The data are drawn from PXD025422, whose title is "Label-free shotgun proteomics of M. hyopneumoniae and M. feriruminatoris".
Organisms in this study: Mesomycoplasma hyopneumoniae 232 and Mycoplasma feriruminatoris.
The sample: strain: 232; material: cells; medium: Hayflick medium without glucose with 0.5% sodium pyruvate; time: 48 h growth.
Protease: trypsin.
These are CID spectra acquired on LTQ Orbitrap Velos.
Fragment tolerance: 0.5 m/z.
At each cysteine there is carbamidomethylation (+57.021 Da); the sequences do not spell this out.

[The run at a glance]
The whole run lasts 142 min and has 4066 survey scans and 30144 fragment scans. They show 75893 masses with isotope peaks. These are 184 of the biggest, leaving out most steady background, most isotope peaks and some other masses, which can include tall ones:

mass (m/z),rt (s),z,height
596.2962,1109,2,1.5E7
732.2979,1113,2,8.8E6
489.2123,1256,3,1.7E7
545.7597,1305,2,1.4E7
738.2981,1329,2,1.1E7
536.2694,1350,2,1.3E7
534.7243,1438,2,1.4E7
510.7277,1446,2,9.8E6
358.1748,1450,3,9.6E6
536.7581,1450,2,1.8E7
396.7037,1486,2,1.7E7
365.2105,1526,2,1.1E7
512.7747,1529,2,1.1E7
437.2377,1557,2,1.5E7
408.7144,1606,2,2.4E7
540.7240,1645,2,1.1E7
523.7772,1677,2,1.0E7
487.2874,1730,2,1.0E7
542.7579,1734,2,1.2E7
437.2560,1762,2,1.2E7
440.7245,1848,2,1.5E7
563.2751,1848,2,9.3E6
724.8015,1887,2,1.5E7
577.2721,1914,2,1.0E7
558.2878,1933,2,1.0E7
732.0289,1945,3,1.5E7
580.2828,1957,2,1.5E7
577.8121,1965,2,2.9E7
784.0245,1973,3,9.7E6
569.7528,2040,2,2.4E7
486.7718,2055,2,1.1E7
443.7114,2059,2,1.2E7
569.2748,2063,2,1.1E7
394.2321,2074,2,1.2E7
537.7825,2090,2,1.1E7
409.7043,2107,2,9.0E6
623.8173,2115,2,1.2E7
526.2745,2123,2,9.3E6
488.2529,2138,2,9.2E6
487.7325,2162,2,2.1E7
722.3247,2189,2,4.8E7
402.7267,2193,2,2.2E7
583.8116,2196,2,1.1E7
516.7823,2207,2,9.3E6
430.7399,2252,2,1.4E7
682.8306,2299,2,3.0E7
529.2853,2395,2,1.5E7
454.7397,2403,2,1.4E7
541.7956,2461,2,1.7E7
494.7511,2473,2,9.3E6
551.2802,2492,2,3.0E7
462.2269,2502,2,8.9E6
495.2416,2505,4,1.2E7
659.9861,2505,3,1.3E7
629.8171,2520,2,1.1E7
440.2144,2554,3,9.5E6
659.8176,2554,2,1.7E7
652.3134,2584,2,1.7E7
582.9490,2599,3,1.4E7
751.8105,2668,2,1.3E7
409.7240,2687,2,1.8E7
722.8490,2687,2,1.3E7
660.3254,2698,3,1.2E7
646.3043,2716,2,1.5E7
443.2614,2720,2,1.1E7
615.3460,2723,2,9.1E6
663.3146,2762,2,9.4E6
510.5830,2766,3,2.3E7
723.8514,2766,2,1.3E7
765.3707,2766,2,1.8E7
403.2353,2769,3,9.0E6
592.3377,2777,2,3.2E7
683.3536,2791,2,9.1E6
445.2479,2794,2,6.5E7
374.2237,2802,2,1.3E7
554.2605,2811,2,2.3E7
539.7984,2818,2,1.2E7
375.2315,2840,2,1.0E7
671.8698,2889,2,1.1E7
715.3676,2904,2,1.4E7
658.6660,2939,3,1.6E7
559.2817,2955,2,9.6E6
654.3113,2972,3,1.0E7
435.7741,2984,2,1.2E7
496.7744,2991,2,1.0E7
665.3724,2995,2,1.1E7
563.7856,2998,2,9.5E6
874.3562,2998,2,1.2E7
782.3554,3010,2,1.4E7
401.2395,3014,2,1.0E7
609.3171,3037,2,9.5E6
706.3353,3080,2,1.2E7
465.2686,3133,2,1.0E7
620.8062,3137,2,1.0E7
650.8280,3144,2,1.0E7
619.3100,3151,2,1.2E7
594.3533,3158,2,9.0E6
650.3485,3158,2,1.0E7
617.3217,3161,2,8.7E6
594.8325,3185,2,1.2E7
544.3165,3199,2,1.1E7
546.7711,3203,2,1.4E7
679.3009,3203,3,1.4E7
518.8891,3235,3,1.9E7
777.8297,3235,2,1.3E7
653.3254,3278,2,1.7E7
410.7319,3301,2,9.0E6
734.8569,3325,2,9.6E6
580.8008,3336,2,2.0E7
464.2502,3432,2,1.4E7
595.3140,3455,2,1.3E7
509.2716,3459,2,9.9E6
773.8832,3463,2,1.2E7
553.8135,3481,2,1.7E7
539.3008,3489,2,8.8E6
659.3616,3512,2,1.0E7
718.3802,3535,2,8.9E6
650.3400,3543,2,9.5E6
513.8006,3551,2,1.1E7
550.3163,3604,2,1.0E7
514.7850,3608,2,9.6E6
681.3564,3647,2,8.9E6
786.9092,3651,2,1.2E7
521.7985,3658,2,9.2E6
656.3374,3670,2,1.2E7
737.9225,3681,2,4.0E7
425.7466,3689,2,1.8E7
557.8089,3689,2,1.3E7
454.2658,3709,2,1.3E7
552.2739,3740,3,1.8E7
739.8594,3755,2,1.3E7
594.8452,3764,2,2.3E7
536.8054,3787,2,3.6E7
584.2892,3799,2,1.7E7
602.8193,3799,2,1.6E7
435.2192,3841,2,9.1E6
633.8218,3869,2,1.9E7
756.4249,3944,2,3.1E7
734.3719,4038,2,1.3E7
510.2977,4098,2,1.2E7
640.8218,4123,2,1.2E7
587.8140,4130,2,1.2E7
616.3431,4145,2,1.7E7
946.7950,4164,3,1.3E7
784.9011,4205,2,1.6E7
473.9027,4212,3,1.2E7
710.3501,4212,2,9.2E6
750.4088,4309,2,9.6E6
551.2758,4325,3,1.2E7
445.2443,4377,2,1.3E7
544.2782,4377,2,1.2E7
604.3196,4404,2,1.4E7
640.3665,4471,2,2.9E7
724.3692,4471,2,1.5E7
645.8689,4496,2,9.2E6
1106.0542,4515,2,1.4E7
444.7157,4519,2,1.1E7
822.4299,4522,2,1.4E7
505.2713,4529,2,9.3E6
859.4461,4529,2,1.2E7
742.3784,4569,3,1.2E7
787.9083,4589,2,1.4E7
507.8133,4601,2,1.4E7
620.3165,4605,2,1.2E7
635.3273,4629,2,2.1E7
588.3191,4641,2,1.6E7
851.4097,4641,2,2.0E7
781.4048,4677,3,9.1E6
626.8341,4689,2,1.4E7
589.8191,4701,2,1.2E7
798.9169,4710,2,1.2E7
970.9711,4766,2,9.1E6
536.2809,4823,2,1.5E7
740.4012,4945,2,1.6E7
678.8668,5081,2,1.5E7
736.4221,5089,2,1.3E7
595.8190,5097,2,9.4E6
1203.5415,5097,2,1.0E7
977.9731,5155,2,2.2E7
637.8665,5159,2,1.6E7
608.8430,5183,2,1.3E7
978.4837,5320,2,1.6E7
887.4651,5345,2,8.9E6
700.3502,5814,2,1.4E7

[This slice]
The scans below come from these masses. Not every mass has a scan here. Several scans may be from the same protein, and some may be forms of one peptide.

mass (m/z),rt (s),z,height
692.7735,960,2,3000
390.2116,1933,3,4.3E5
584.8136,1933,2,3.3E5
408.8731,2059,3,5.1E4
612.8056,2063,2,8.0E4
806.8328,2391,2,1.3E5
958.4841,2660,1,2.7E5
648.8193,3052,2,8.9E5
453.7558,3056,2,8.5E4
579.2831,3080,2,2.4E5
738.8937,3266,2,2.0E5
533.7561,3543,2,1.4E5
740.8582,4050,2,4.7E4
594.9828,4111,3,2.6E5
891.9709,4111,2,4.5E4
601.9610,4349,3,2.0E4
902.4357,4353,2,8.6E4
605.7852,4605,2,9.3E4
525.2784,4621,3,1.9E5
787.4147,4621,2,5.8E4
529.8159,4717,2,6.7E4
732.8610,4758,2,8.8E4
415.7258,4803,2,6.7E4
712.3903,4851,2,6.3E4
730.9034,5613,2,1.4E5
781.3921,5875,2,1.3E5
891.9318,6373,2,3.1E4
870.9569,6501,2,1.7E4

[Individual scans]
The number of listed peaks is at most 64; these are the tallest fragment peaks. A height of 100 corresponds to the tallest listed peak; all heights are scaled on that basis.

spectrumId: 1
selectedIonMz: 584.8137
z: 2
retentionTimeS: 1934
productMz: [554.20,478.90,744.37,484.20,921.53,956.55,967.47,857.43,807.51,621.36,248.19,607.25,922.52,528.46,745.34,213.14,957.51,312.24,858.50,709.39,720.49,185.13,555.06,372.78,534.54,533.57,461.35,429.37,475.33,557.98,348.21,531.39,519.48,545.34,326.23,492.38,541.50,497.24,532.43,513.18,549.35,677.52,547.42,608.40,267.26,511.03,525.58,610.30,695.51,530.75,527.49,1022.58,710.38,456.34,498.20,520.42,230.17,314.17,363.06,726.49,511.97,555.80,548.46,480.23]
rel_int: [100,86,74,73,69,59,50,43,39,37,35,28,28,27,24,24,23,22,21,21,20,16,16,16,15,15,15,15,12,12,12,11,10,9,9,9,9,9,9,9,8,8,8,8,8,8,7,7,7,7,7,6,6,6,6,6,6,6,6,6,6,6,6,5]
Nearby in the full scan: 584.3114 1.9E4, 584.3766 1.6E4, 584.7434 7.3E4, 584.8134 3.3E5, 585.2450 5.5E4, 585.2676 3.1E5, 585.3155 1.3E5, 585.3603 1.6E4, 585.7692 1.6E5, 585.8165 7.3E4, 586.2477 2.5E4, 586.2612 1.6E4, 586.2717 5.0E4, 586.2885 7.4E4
Fragment assignments: 185.13 a2 | 213.14 b2 | 230.17 y2-H2O | 248.19 y2 | 312.24 b3 | 372.78 y6^2 | 429.37 y7^2 | 461.35 b8^2 | 478.90 y8^2 | 492.38 y4 | 519.48 y9-H2O^2 | 528.46 y9^2 | 607.25 y5 | 608.40 y5 iso1 | 677.52 b6 | 744.37 y6 | 745.34 y6 iso1 | 857.43 y7 | 858.50 y7 iso1 | 921.53 b8 | 922.52 b8 iso1 | 956.55 y8 | 957.51 y8 iso1 | 1022.58 b9
Peptide matches:
* IVVIHDEDTK, 99%

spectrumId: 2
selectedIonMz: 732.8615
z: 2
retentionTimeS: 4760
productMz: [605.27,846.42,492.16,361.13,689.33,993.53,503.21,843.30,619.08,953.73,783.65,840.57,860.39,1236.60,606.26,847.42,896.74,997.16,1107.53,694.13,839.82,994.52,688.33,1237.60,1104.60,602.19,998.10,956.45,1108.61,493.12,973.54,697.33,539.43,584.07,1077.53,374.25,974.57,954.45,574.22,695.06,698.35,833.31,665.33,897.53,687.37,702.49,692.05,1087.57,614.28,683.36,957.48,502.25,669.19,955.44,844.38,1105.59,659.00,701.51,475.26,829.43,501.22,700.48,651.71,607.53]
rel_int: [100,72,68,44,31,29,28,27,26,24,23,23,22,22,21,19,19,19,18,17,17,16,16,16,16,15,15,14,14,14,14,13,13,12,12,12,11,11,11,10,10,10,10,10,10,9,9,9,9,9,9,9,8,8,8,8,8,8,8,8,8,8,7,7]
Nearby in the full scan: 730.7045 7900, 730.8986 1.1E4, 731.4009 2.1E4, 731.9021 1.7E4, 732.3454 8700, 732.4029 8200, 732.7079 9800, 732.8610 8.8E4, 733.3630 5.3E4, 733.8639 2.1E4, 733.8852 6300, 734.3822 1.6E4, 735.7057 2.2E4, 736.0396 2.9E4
Fragment assignments: 361.13 y3 | 492.16 y4 | 493.12 y4 iso1 | 602.19 b5-NH3 | 605.27 y5 | 606.26 y5 iso1 | 683.36 y11^2 | 700.48 y6-H2O | 829.43 y7-NH3 | 846.42 y7 | 847.42 y7 iso1 | 860.39 b7 | 956.45 b8-NH3 | 957.48 b8-NH3 iso1 | 973.54 b8 | 993.53 y8 | 994.52 y8 iso1 | 1087.57 b9-NH3 | 1104.60 b9 | 1105.59 b9 iso1 | 1107.53 y9 | 1108.61 y9 iso1 | 1236.60 y10 | 1237.60 y10 iso1
Peptide matches:
* VEENFQILMGER, 99%

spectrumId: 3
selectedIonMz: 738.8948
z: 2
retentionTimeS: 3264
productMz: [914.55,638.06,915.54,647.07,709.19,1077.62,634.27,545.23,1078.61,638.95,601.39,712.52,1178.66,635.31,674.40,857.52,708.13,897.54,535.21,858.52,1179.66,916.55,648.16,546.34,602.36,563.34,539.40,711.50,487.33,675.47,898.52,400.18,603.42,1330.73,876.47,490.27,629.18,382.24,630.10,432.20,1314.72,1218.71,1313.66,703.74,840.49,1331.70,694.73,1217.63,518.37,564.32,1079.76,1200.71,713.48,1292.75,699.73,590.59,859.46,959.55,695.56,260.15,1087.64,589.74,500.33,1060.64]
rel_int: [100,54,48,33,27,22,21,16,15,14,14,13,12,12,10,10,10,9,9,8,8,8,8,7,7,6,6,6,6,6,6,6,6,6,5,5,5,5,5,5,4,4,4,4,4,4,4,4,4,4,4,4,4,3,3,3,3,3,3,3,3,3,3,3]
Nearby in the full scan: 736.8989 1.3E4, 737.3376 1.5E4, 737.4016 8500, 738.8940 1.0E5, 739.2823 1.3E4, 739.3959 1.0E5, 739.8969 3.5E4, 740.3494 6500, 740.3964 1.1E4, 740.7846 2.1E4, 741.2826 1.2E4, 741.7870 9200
Fragment assignments: 260.15 y2 | 382.24 b4-H2O | 400.18 b4 | 487.33 y4 | 535.21 a5 | 539.40 y9^2 | 545.23 b5-H2O | 563.34 b5 | 601.39 y5 | 638.06 y11-H2O^2 | 647.07 y11^2 | 712.52 y6-NH3 | 713.48 y6-NH3 iso1 | 840.49 y7-NH3 | 857.52 y7 | 876.47 b8 | 897.54 y8-NH3 | 898.52 y8-NH3 iso1 | 914.55 y8 | 915.54 y8 iso1 | 1060.64 y9-NH3 | 1077.62 y9 | 1078.61 y9 iso1 | 1178.66 y10 | 1179.66 y10 iso1 | 1217.63 b11 | 1292.75 y11 | 1313.66 b12-NH3 | 1314.72 b12-NH3 iso1 | 1330.73 b12 | 1331.70 b12 iso1
Peptide matches:
* AINTYGQQNNLLK, 99%

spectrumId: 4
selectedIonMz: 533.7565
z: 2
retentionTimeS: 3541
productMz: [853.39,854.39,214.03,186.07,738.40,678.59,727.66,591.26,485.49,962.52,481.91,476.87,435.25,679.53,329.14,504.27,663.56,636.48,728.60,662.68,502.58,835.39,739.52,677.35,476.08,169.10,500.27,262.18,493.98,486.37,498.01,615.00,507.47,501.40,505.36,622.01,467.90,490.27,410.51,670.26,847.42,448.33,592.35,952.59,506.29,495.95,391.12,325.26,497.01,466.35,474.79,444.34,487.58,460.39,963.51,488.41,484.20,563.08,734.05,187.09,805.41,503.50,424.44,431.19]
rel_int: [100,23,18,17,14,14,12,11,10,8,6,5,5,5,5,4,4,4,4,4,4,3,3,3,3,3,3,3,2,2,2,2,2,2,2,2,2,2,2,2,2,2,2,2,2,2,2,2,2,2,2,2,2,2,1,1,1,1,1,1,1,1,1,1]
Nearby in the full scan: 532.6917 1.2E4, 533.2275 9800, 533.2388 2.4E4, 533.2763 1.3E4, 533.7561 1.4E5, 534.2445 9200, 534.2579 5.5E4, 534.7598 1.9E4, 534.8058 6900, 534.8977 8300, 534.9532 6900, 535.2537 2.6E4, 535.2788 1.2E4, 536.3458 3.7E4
Fragment assignments: 186.07 a2 | 214.03 b2 | 262.18 y2 | 329.14 b3 | 476.08 b4 | 476.87 y8^2 | 504.27 y4 | 505.36 y4 iso1 | 591.26 y5 | 592.35 y5 iso1 | 738.40 y6 | 739.52 y6 iso1 | 835.39 y7-H2O | 853.39 y7 | 854.39 y7 iso1
Peptide matches:
* NVDFSLEDK, 99%

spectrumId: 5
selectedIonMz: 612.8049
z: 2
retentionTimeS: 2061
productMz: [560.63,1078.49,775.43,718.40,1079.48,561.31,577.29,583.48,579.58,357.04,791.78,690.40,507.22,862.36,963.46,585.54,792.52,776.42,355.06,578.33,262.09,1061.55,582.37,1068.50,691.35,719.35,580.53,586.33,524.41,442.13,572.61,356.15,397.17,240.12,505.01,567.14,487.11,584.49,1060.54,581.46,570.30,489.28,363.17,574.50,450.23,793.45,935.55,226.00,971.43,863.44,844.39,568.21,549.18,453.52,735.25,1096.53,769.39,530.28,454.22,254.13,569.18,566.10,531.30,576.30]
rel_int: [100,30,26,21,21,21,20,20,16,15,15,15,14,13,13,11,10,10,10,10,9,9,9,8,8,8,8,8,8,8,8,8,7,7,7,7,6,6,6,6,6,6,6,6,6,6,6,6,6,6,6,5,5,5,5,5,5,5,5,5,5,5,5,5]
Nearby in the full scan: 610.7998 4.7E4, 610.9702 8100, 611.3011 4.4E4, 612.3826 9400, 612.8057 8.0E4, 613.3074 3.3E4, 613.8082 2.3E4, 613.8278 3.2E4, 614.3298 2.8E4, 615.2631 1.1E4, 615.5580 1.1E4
Fragment assignments: 254.13 b2 | 262.09 y2 | 363.17 y3 | 442.13 b4 | 450.23 y4 | 489.28 y5-H2O | 507.22 y5 | 577.29 a5 | 690.40 a6 | 718.40 b6 | 719.35 b6 iso1 | 775.43 b7 | 776.42 b7 iso1 | 844.39 b8-H2O | 862.36 b8 | 863.44 b8 iso1 | 935.55 a9 | 963.46 b9 | 971.43 y9 | 1060.54 b10-H2O | 1061.55 b10-NH3 | 1068.50 y10 | 1078.49 b10 | 1079.48 b10 iso1
Peptide matches:
* RPGMYIGSTDK, 99%

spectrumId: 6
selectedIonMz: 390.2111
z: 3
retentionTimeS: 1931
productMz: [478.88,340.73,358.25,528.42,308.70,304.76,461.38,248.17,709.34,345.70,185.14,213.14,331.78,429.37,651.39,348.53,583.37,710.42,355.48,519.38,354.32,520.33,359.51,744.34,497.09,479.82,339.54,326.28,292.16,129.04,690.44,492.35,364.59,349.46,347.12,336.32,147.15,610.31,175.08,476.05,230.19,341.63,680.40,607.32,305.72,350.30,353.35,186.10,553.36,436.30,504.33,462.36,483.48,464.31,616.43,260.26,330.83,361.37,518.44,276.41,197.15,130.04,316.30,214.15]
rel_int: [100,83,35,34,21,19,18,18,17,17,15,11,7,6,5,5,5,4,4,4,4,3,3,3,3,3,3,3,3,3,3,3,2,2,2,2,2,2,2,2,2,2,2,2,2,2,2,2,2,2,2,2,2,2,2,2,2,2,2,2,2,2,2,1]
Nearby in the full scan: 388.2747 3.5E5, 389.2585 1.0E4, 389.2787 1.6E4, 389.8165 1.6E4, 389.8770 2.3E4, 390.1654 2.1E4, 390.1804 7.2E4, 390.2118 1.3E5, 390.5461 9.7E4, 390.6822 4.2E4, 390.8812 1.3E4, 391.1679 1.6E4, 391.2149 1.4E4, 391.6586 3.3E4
The same neutral mass as scan 1, in a different charge state and at about the same time. Shared peaks include scan 1's b2, b8^2, y2, y4, y6, y7^2, y8^2 and y9^2.
Fragment assignments: 147.15 y1 | 185.14 a2 | 213.14 b2 | 230.19 y2-H2O | 248.17 y2 | 429.37 y7^2 | 461.38 b8^2 | 478.88 y8^2 | 492.35 y4 | 528.42 y9^2 | 744.34 y6
Peptide matches:
* IVVIHDEDTK, 99%

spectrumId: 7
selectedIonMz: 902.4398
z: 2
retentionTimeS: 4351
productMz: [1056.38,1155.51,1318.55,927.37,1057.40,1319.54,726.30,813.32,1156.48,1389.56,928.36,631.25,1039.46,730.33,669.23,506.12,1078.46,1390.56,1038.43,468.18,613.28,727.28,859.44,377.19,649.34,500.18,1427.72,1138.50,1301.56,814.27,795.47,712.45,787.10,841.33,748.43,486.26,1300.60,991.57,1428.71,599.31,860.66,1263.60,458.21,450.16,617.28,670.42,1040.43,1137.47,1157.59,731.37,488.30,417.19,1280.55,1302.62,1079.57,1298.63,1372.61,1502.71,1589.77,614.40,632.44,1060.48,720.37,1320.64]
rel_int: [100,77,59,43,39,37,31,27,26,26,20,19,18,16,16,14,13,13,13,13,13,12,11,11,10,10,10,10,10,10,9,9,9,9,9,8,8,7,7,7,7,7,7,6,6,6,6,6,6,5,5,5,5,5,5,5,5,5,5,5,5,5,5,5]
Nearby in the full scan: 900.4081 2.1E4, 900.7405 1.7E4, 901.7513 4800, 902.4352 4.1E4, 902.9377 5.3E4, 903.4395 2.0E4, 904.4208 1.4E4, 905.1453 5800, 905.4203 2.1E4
Fragment assignments: 377.19 y3 | 458.21 a5 | 468.18 b5-H2O | 486.26 b5 | 488.30 y4-H2O | 506.12 y4 | 631.25 b6-H2O | 632.44 b6-H2O iso1 | 649.34 b6 | 669.23 y5 | 670.42 y5 iso1 | 720.37 a7 | 726.30 y6 | 727.28 y6 iso1 | 730.33 b7-H2O | 748.43 b7 | 795.47 y14^2 | 813.32 y7 | 814.27 y7 iso1 | 859.44 b8-H2O | 927.37 y8 | 928.36 y8 iso1 | 991.57 b9 | 1038.43 y9-H2O | 1039.46 y9-NH3 | 1040.43 y9-NH3 iso1 | 1056.38 y9 | 1057.40 y9 iso1 | 1060.48 b10-H2O | 1078.46 b10 | 1079.57 b10 iso1 | 1137.47 y10-H2O | 1138.50 y10-NH3 | 1155.51 y10 | 1156.48 y10 iso1 | 1280.55 b12-H2O | 1298.63 b12 | 1300.60 y11-H2O | 1301.56 y11-NH3 | 1302.62 y11-NH3 iso1 | 1318.55 y11 | 1319.54 y11 iso1 | 1372.61 y12-NH3 | 1389.56 y12 | 1390.56 y12 iso1 | 1427.72 b13 | 1428.71 b13 iso1 | 1502.71 y13 | 1589.77 y14
Peptide matches:
* TLSLAYVENSGYETEK, 99%

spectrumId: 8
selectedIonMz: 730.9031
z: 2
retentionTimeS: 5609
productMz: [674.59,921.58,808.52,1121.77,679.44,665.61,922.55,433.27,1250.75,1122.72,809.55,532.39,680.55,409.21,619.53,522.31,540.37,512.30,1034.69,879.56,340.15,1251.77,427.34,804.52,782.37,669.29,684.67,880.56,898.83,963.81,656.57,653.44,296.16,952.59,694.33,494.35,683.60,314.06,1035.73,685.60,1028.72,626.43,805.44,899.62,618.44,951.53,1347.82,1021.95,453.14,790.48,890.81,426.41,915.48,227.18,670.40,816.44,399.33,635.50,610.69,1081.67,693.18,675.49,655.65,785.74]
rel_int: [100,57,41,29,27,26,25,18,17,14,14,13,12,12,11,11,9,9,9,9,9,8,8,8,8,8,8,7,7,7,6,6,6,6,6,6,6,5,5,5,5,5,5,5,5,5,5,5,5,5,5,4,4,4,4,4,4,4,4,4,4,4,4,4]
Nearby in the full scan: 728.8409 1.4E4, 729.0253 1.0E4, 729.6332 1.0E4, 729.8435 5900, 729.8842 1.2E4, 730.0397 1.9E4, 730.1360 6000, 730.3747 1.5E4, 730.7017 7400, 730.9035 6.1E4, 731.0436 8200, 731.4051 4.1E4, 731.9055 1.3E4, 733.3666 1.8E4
Fragment assignments: 340.15 b3 or y6^2 | 399.33 a4 | 409.21 b4-H2O | 427.34 b4 | 433.27 y4 | 512.30 a5 | 522.31 b5-H2O | 532.39 y5 | 540.37 b5 | 635.50 b6-H2O | 653.44 b6 | 665.61 y12-H2O^2 | 674.59 y12^2 | 679.44 y6 | 680.55 y6 iso1 | 782.37 b7 | 790.48 y7-H2O | 808.52 y7 | 809.55 y7 iso1 | 921.58 y8 | 922.55 y8 iso1 | 1028.72 b9 | 1034.69 y9 | 1035.73 y9 iso1 | 1121.77 y10 | 1122.72 y10 iso1 | 1250.75 y11 | 1251.77 y11 iso1 | 1347.82 y12
Peptide matches:
* IPESILEFVGQTK, 99%

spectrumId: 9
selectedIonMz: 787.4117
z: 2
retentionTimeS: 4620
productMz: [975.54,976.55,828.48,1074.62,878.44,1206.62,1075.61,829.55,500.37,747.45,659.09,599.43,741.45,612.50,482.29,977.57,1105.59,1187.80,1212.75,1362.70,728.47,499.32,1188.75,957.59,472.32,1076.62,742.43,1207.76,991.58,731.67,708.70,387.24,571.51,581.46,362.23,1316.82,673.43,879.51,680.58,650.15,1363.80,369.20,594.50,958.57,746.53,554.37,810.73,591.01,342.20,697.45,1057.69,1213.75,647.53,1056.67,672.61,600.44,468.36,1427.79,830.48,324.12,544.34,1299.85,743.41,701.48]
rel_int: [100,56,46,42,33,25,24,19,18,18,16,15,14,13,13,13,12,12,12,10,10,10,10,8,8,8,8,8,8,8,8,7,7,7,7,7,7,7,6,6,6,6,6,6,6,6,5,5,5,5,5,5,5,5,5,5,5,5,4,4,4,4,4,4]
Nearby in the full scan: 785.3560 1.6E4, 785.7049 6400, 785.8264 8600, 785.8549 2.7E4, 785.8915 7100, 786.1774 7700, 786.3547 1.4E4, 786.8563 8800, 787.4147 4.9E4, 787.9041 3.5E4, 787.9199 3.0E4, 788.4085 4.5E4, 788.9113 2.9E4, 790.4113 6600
Fragment assignments: 362.23 y4 | 369.20 b4-H2O | 387.24 b4 | 472.32 a5 | 482.29 b5-H2O or y5-NH3 | 499.32 y5 | 500.37 b5 | 571.51 a6 | 581.46 b6-H2O | 599.43 b6 | 600.44 b6 iso1 | 612.50 y6 | 659.09 y12^2 | 728.47 b7-H2O | 741.45 y7 | 742.43 y7 iso1 | 746.53 b7 | 828.48 y8 | 829.55 y8 iso1 | 957.59 y9-H2O | 975.54 y9 | 976.55 y9 iso1 | 1056.67 y10-H2O | 1074.62 y10 | 1187.80 y11 | 1188.75 y11 iso1 | 1212.75 b11 | 1213.75 b11 iso1 | 1316.82 y12 | 1427.79 b14
Peptide matches:
* TGVELVFSELHSGAK, 99%

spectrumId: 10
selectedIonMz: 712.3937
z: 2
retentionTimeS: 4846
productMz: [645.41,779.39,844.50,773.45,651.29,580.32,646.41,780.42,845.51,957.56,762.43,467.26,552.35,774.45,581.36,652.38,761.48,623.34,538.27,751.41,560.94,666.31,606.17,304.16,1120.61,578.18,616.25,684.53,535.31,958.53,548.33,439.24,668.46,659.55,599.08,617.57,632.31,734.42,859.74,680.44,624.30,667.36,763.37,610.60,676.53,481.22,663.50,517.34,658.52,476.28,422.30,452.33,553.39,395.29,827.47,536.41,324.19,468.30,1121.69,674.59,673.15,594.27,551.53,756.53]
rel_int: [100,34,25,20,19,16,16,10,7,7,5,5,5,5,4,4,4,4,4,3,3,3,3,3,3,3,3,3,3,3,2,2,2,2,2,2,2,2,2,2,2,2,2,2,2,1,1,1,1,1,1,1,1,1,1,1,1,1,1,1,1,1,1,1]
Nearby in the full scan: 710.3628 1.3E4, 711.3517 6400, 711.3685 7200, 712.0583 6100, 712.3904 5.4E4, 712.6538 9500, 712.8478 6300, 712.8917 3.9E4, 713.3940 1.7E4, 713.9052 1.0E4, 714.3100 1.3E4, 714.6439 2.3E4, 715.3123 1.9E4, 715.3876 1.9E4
Fragment assignments: 304.16 b3 | 439.24 a4 | 467.26 b4 | 468.30 b4 iso1 | 548.33 y4 | 552.35 a5 | 560.94 y9^2 | 580.32 b5 | 581.36 b5 iso1 | 623.34 a6 | 645.41 y5 | 646.41 y5 iso1 | 651.29 b6 | 652.38 b6 iso1 | 751.41 a7 | 761.48 b7-H2O | 762.43 b7-NH3 | 763.37 b7-NH3 iso1 | 773.45 y6 | 774.45 y6 iso1 | 779.39 b7 | 780.42 b7 iso1 | 844.50 y7 | 845.51 y7 iso1 | 957.56 y8 | 958.53 y8 iso1 | 1120.61 y9 | 1121.69 y9 iso1
Peptide matches:
* GFVYIAQPPLYR, 99%

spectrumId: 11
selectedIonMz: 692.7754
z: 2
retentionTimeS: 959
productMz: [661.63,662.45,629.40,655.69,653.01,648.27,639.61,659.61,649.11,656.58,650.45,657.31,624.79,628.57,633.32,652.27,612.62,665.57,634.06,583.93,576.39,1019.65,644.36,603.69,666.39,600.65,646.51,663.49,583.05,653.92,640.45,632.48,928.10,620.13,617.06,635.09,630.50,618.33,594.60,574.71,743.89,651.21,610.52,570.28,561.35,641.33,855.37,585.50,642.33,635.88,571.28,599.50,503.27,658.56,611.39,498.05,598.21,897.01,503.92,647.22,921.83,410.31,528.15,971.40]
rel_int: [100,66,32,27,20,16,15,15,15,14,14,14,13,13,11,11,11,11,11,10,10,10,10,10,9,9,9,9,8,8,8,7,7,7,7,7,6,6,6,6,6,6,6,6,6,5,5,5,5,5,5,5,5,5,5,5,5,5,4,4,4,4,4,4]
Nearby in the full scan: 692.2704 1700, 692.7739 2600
Fragment assignments: no assignments
Peptide matches: none found

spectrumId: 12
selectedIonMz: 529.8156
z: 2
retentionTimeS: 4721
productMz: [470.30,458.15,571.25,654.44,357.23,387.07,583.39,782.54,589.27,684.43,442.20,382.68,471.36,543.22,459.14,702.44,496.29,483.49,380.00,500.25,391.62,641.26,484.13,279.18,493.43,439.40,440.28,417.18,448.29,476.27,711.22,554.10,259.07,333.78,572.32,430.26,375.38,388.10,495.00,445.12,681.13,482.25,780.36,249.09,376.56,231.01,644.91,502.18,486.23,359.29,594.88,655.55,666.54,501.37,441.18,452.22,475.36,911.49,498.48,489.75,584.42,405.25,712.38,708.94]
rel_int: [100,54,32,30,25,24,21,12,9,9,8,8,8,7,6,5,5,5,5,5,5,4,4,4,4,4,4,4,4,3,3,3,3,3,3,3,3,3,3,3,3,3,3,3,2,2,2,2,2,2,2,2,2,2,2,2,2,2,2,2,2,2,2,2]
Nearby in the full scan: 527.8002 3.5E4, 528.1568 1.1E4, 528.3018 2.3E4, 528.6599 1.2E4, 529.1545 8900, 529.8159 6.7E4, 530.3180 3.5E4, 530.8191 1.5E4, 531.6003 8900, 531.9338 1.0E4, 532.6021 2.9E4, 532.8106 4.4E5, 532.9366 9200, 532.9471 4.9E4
Fragment assignments: 249.09 a2 | 259.07 b2-H2O | 357.23 y3 | 387.07 b3-H2O | 405.25 b3 | 458.15 b4-H2O | 470.30 y4 | 471.36 y4 iso1 | 476.27 b4 | 571.25 b5-H2O | 583.39 y5 | 584.42 y5 iso1 | 589.27 b5 | 654.44 y6 | 655.55 y6 iso1 | 684.43 b6-H2O | 702.44 b6 | 782.54 y7
Peptide matches:
* EFQAILPLK, 99%

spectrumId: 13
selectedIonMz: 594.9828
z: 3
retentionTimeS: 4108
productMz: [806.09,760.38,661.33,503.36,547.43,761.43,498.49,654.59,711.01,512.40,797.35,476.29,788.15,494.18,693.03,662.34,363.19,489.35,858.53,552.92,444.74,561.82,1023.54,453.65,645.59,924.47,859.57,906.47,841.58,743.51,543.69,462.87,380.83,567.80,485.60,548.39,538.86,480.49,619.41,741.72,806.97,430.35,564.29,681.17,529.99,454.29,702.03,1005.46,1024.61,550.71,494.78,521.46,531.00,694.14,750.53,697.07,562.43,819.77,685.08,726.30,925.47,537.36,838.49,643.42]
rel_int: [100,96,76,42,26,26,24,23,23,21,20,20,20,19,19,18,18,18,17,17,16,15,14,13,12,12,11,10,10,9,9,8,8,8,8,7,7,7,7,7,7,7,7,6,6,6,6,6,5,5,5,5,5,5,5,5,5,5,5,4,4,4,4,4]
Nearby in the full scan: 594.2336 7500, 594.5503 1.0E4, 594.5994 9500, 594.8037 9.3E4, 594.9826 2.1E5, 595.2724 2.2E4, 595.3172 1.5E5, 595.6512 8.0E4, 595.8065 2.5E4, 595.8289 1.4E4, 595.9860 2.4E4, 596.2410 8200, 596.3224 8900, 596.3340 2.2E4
Fragment assignments: 363.19 y3 | 380.83 y7^2 | 430.35 y8^2 | 462.87 b11^2 | 476.29 y4 | 503.36 b12-H2O^2 | 512.40 b12^2 | 547.43 y5 | 548.39 y5 iso1 | 552.92 b13-H2O^2 | 561.82 b13^2 | 643.42 y6-H2O | 654.59 b15^2 | 661.33 y6 | 662.34 y6 iso1 | 711.01 b16^2 | 750.53 b9 | 760.38 y7 | 761.43 y7 iso1 | 806.09 y17^2 | 841.58 y18^2 | 906.47 b11-H2O | 924.47 b11 | 925.47 b11 iso1 | 1023.54 b12 | 1024.61 b12 iso1
Peptide matches:
* TAGGLHGVGSSVVNALSEK, 99%

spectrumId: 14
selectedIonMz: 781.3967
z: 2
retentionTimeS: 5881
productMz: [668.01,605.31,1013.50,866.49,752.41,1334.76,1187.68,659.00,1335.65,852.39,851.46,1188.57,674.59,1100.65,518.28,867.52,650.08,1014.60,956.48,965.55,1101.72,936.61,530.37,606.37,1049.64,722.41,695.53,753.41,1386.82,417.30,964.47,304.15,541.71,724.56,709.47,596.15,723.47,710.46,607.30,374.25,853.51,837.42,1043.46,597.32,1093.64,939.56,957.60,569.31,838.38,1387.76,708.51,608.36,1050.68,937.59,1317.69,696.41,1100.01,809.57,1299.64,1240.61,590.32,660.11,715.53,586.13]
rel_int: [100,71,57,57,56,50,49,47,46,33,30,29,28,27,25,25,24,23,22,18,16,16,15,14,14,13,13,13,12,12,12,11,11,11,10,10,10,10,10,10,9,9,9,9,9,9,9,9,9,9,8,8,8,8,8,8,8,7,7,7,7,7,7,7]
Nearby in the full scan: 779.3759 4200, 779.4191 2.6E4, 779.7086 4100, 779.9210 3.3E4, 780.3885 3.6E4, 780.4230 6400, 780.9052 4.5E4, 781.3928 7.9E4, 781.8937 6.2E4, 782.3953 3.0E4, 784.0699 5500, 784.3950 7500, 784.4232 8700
Fragment assignments: 304.15 y2 | 374.25 b3 | 417.30 y3 | 518.28 y4 | 530.37 b5-H2O | 605.31 y5 | 606.37 y5 iso1 | 659.00 y11-H2O^2 | 668.01 y11^2 | 695.53 b6 | 715.53 y12-H2O^2 | 724.56 y12^2 | 752.41 y6 | 753.41 y6 iso1 | 809.57 b7 | 866.49 y7 | 867.52 y7 iso1 | 939.56 b8-NH3 | 956.48 b8 | 957.60 b8 iso1 | 1013.50 y8 | 1014.60 y8 iso1 | 1043.46 b9 | 1100.65 y9 | 1101.72 y9 iso1 | 1187.68 y10 | 1188.57 y10 iso1 | 1240.61 b11-NH3 | 1317.69 y11-NH3 | 1334.76 y11 | 1335.65 y11 iso1 | 1386.82 b12 | 1387.76 b12 iso1
Peptide matches:
* IIFSSFNFSTLER as its M+1 isotope, 80%
* IIFSSFN[+0.9840]FSTLER, 5%
The 1 Da shift has two readings: isotope or deamidation.

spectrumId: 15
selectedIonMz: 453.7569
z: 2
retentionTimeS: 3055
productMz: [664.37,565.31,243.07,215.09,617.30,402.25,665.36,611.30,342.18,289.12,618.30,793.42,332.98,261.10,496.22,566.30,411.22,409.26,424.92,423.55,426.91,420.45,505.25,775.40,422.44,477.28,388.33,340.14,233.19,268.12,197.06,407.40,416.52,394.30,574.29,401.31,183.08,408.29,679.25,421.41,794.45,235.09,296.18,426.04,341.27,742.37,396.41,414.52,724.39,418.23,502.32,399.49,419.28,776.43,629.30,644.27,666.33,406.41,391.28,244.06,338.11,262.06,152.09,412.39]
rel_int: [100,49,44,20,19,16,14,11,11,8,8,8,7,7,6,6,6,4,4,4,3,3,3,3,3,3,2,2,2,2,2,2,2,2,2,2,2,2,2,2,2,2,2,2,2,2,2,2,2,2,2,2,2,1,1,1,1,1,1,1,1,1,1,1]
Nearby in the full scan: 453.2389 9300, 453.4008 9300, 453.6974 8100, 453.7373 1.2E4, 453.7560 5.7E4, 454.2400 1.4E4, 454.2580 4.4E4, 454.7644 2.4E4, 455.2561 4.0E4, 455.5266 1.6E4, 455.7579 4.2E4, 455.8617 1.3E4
Fragment assignments: 215.09 a2 | 243.07 b2 | 289.12 y2 | 342.18 b3 | 402.25 y3 | 477.28 a4 | 505.25 b4 | 565.31 y4 | 566.30 y4 iso1 | 618.30 b5 | 664.37 y5 | 665.36 y5 iso1 | 775.40 y6-H2O | 793.42 y6 | 794.45 y6 iso1
Peptide matches:
* LEVYINR, 99%

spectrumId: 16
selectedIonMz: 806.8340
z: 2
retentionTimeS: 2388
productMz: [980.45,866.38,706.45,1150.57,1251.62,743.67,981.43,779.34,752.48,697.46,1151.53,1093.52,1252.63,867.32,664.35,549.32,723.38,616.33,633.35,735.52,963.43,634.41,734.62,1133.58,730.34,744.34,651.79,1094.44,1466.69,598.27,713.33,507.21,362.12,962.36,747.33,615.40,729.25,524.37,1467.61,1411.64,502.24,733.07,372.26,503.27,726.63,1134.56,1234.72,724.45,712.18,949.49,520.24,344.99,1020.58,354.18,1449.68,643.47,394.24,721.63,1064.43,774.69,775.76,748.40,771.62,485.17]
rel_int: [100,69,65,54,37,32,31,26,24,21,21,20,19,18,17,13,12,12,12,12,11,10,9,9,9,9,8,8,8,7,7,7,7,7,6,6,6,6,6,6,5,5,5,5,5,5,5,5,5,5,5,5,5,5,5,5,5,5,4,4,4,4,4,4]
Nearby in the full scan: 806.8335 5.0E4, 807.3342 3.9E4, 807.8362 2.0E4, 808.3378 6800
Fragment assignments: 344.99 b3-NH3 | 362.12 b3 | 372.26 y3-NH3 | 502.24 b5-H2O | 520.24 b5 | 549.32 y4 | 615.40 b6-H2O | 616.33 b6-NH3 | 633.35 b6 | 664.35 y5 | 697.46 y12-H2O^2 | 706.45 y12^2 | 729.25 b7-H2O | 730.34 b7-NH3 | 747.33 b7 | 779.34 y6 | 866.38 y7 | 867.32 y7 iso1 | 949.49 b9 | 962.36 y8-H2O | 963.43 y8-NH3 | 980.45 y8 | 981.43 y8 iso1 | 1064.43 b10 | 1093.52 y9 | 1094.44 y9 iso1 | 1133.58 y10-NH3 | 1134.56 y10-NH3 iso1 | 1150.57 y10 | 1151.53 y10 iso1 | 1251.62 y11 | 1252.63 y11 iso1 | 1411.64 y12 | 1449.68 b13-NH3 | 1466.69 b13 | 1467.61 b13 iso1
Peptide matches:
* SNCTGLNSDDCEIK, 99%

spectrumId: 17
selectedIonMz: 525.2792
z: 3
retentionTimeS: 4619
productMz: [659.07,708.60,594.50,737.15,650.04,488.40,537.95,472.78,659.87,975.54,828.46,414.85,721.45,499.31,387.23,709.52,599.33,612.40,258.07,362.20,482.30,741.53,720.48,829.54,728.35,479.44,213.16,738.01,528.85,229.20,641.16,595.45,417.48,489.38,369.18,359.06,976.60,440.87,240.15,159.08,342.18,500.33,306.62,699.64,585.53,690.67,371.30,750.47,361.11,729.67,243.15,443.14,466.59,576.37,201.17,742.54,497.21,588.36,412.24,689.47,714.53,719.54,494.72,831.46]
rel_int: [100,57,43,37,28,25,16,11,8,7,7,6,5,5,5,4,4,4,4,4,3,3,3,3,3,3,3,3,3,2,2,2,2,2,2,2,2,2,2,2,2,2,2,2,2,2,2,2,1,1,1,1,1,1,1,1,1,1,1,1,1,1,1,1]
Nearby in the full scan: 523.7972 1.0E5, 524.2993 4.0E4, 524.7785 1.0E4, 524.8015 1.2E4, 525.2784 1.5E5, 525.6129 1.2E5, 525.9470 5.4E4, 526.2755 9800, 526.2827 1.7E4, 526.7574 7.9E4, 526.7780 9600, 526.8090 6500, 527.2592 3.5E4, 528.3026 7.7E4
The same neutral mass as scan 9, in a different charge state and at about the same time. Recurring here: scan 9's b6, y4, y5, y6, y7, y8, y9 and y12^2.
Fragment assignments: 362.20 y4 | 369.18 b4-H2O | 387.23 b4 | 414.85 y8^2 | 417.48 b8^2 | 472.78 b9-H2O^2 or y13^3 | 488.40 y9^2 | 499.31 y5 | 537.95 y10^2 | 594.50 y11^2 | 599.33 b6 | 612.40 y6 | 650.04 y12-H2O^2 | 659.07 y12^2 | 708.60 y13^2 | 737.15 y14^2 | 741.53 y7 | 742.54 y7 iso1 | 828.46 y8 | 829.54 y8 iso1 | 975.54 y9 | 976.60 y9 iso1
Peptide matches:
* TGVELVFSELHSGAK, 99%

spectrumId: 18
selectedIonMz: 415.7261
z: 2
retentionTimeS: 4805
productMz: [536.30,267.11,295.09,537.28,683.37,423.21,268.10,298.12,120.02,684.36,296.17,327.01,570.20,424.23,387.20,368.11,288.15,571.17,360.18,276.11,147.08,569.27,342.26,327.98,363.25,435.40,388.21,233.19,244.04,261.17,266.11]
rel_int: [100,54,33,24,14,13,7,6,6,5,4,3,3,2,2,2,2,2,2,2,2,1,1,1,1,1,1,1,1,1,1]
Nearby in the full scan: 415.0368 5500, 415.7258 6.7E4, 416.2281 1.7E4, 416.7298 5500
Fragment assignments: no assignments
Peptide matches: no confident match

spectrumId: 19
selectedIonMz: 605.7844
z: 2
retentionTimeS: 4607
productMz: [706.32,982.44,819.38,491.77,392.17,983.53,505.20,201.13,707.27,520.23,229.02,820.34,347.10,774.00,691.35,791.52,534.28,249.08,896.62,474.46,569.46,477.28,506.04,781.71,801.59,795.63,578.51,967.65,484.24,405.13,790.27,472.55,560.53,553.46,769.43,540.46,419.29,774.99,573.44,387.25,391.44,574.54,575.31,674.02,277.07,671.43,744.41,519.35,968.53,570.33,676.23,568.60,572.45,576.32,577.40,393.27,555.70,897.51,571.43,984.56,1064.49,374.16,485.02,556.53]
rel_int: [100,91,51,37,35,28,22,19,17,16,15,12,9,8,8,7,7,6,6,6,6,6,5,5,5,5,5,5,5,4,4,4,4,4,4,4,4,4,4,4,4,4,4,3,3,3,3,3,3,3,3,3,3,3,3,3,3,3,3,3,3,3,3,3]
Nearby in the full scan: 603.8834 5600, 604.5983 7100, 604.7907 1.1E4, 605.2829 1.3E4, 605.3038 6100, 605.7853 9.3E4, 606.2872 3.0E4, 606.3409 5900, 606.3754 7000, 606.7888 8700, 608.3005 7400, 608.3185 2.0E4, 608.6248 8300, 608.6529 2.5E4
Fragment assignments: 201.13 a2 | 229.02 b2 | 374.16 b3-H2O | 387.25 y3-H2O | 392.17 b3 | 393.27 b3 iso1 | 405.13 y3 | 477.28 a4 | 491.77 y7^2 | 505.20 b4 | 506.04 b4 iso1 | 520.23 y4 | 691.35 b5 | 706.32 y5 | 707.27 y5 iso1 | 819.38 y6 | 820.34 y6 iso1 | 982.44 y7 | 983.53 y7 iso1 | 1064.49 b8
Peptide matches:
* DIYIWDEEK, 99%

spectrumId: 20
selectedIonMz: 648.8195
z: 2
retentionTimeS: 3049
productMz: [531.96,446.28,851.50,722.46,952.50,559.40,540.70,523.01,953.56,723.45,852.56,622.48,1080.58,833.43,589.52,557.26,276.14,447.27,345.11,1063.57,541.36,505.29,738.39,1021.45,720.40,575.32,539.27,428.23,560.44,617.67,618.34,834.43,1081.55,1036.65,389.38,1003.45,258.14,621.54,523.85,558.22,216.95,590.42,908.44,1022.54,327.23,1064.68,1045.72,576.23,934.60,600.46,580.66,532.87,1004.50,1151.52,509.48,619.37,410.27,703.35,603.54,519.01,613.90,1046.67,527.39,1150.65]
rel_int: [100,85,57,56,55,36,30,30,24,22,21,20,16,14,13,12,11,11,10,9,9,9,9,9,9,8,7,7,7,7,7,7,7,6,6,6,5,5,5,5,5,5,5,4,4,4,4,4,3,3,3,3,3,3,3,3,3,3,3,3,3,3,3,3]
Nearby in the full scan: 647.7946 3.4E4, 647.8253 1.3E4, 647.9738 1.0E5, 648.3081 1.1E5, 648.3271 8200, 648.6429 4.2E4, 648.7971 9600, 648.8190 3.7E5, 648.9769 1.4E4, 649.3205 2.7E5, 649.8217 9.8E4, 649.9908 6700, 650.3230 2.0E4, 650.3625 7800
Fragment assignments: 258.14 y2-H2O | 276.14 y2 | 327.23 b3-H2O | 345.11 b3 | 389.38 y3 | 428.23 b4-H2O | 446.28 y4 | 447.27 y4 iso1 | 531.96 y9-H2O^2 | 540.70 y9^2 | 557.26 b5-H2O | 559.40 y5 | 560.44 y5 iso1 | 575.32 b5 | 576.23 b5 iso1 | 589.52 y10-H2O^2 | 720.40 b6-H2O | 722.46 y6 | 723.45 y6 iso1 | 738.39 b6 | 833.43 b7-H2O or y7-H2O | 851.50 y7 | 852.56 y7 iso1 | 908.44 b8 | 934.60 y8-H2O | 952.50 y8 | 953.56 y8 iso1 | 1003.45 b9-H2O | 1021.45 b9 | 1022.54 b9 iso1 | 1063.57 y9-NH3 | 1064.68 y9-NH3 iso1 | 1080.58 y9 | 1081.55 y9 iso1 | 1150.65 b10
Peptide matches:
* TDQTEYIGIEK, 99%

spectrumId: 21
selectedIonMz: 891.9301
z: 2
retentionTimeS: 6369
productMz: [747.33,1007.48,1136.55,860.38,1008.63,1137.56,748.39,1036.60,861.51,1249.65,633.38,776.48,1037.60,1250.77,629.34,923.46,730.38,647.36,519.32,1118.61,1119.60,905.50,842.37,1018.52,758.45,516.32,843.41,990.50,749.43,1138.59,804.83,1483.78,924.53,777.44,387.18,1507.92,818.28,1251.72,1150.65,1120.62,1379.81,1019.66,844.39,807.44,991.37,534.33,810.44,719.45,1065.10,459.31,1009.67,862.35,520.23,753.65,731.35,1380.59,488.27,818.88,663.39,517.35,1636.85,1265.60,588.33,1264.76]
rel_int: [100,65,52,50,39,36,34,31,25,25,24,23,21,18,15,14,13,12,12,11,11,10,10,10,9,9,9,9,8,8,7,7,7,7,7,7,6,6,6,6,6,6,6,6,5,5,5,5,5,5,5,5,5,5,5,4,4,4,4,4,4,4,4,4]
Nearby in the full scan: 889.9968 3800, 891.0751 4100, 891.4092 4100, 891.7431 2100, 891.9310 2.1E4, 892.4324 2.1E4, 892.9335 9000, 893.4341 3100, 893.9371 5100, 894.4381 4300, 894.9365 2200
Fragment assignments: 516.32 b5-H2O | 517.35 b5-H2O iso1 | 519.32 y4 | 520.23 y4 iso1 | 534.33 b5 | 629.34 b6-H2O | 633.38 y5 | 647.36 b6 | 730.38 y6-NH3 | 731.35 y6-NH3 iso1 | 747.33 y6 | 748.39 y6 iso1 | 758.45 b7-H2O | 776.48 b7 | 777.44 b7 iso1 | 842.37 y7-H2O | 860.38 y7 | 861.51 y7 iso1 | 905.50 b8-H2O | 923.46 b8 | 924.53 b8 iso1 | 990.50 y8-NH3 | 991.37 y8-NH3 iso1 | 1007.48 y8 | 1008.63 y8 iso1 | 1018.52 b9-H2O | 1019.66 b9-H2O iso1 | 1036.60 b9 | 1037.60 b9 iso1 | 1118.61 y9-H2O | 1136.55 y9 | 1137.56 y9 iso1 | 1150.65 b10 | 1249.65 y10 | 1250.77 y10 iso1 | 1264.76 b11 | 1483.78 y12 | 1636.85 b14
Peptide matches:
* GIESFIEFLNNDQEK, 99%

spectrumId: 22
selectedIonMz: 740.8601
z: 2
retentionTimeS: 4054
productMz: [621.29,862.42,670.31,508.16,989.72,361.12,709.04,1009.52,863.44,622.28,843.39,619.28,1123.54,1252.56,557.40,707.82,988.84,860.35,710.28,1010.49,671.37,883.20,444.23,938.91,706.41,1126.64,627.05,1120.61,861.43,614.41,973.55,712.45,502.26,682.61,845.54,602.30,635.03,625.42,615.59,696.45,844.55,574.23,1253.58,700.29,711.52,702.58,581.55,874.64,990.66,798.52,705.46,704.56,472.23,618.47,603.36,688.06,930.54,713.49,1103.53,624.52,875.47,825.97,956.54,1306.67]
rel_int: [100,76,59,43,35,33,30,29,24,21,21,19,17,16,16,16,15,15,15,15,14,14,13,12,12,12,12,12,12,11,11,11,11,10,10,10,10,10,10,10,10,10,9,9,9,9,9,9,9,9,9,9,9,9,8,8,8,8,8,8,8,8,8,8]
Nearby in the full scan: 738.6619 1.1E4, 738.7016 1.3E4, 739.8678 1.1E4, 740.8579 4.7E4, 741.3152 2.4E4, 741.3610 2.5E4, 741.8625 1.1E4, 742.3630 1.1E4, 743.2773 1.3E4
Against scan 2, the neutral mass is about 16.00 Da heavier. Recurring here: that scan's b7, b8 and y3. Shifted by that mass: scan 2's b9 to 1120.61, y4 to 508.16, y5 to 621.29, y7 to 862.42, y8 to 1009.52.
Fragment assignments: 361.12 y3 | 444.23 a4 | 472.23 b4 | 508.16 y4 | 602.30 b5-NH3 | 619.28 b5 | 621.29 y5 | 622.28 y5 iso1 | 627.05 y10^2 | 843.39 b7-NH3 | 844.55 b7-NH3 iso1 | 860.35 b7 | 862.42 y7 | 863.44 y7 iso1 | 956.54 b8-NH3 | 973.55 b8 | 1009.52 y8 | 1010.49 y8 iso1 | 1103.53 b9-NH3 | 1120.61 b9 | 1123.54 y9 | 1252.56 y10 | 1253.58 y10 iso1 | 1306.67 b11
Peptide matches:
* VEENFQILM[+15.9949]GER, 99%

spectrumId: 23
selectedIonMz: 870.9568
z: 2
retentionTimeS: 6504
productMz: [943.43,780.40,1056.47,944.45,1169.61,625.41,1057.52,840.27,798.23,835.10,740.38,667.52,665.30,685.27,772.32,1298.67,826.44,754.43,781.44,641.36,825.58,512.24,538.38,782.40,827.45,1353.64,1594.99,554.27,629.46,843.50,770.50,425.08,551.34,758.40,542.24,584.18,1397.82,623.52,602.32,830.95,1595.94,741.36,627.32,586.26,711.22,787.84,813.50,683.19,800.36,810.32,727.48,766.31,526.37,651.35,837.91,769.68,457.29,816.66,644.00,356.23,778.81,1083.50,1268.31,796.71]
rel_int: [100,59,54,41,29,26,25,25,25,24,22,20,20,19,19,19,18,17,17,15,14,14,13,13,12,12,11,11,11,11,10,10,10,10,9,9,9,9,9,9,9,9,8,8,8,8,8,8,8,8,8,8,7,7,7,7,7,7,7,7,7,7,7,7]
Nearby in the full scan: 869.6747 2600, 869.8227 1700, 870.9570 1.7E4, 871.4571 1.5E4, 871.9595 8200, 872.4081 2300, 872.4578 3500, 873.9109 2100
Fragment assignments: 551.34 y4 | 554.27 b5-H2O | 665.30 y5 | 685.27 b6 | 780.40 y6 | 781.44 y6 iso1 | 943.43 y7 | 944.45 y7 iso1 | 1056.47 y8 | 1057.52 y8 iso1 | 1169.61 y9 | 1298.67 y10 | 1353.64 b11 | 1397.82 y11
Peptide matches:
* ETLVEILYDNYQIK, 99%

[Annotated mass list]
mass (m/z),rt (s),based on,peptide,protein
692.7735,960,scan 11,unlabelled,-
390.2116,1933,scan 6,IVVIHDEDTK,glpQ
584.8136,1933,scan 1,IVVIHDEDTK,glpQ
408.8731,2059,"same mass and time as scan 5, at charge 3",RPGMYIGSTDK,parE
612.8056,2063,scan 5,RPGMYIGSTDK,parE
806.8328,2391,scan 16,SNCTGLNSDDCEIK,mhp523
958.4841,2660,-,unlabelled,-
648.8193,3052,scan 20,TDQTEYIGIEK,glpQ
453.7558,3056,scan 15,LEVYINR,parE
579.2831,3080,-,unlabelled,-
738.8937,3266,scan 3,AINTYGQQNNLLK,parE
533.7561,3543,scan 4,NVDFSLEDK,parE
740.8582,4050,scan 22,VEENFQILM[+15.9949]GER,parE
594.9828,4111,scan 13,TAGGLHGVGSSVVNALSEK,parE
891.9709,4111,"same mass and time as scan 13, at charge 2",TAGGLHGVGSSVVNALSEK,parE
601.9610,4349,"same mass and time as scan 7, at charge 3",TLSLAYVENSGYETEK,mhp523
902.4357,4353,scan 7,TLSLAYVENSGYETEK,mhp523
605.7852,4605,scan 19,DIYIWDEEK,parE
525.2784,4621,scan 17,TGVELVFSELHSGAK,parE
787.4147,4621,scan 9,TGVELVFSELHSGAK,parE
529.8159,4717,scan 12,EFQAILPLK,parE
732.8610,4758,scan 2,VEENFQILMGER,parE
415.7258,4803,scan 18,unlabelled,-
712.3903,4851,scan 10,GFVYIAQPPLYR,parE
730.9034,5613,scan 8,IPESILEFVGQTK,parE
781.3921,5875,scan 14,IIFSSFNFSTLER as its M+1 isotope (uncertain),glpQ
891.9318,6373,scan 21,GIESFIEFLNNDQEK,parE
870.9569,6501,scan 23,ETLVEILYDNYQIK,mhp523

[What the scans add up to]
- Scans 1, 6, 14 and 20: 3 peptides of Glycerophosphoryl diester phosphodiesterase (glpQ, Q600Y6, Mesomycoplasma hyopneumoniae). These scans cover residues 48-57, 115-125 and 142-154 of its 244 residues.
- Scans 2, 3, 4, 5, 8, 9, 10, 12, 13, 15, 17, 19, 21 and 22: 12 peptides of DNA topoisomerase (ATP-hydrolyzing) (parE, Q602B5, Mesomycoplasma hyopneumoniae). These scans cover residues 20-30, 86-100, 108-133, 218-232, 289-301, 323-335, 439-447, 524-535, 543-551, 601-612 and 623-631 of its 641 residues.
- Scans 7, 16 and 23: 3 peptides of Uncharacterized protein (mhp523, Q600D2, Mesomycoplasma hyopneumoniae). These scans cover residues 49-64, 162-175 and 220-233 of its 344 residues.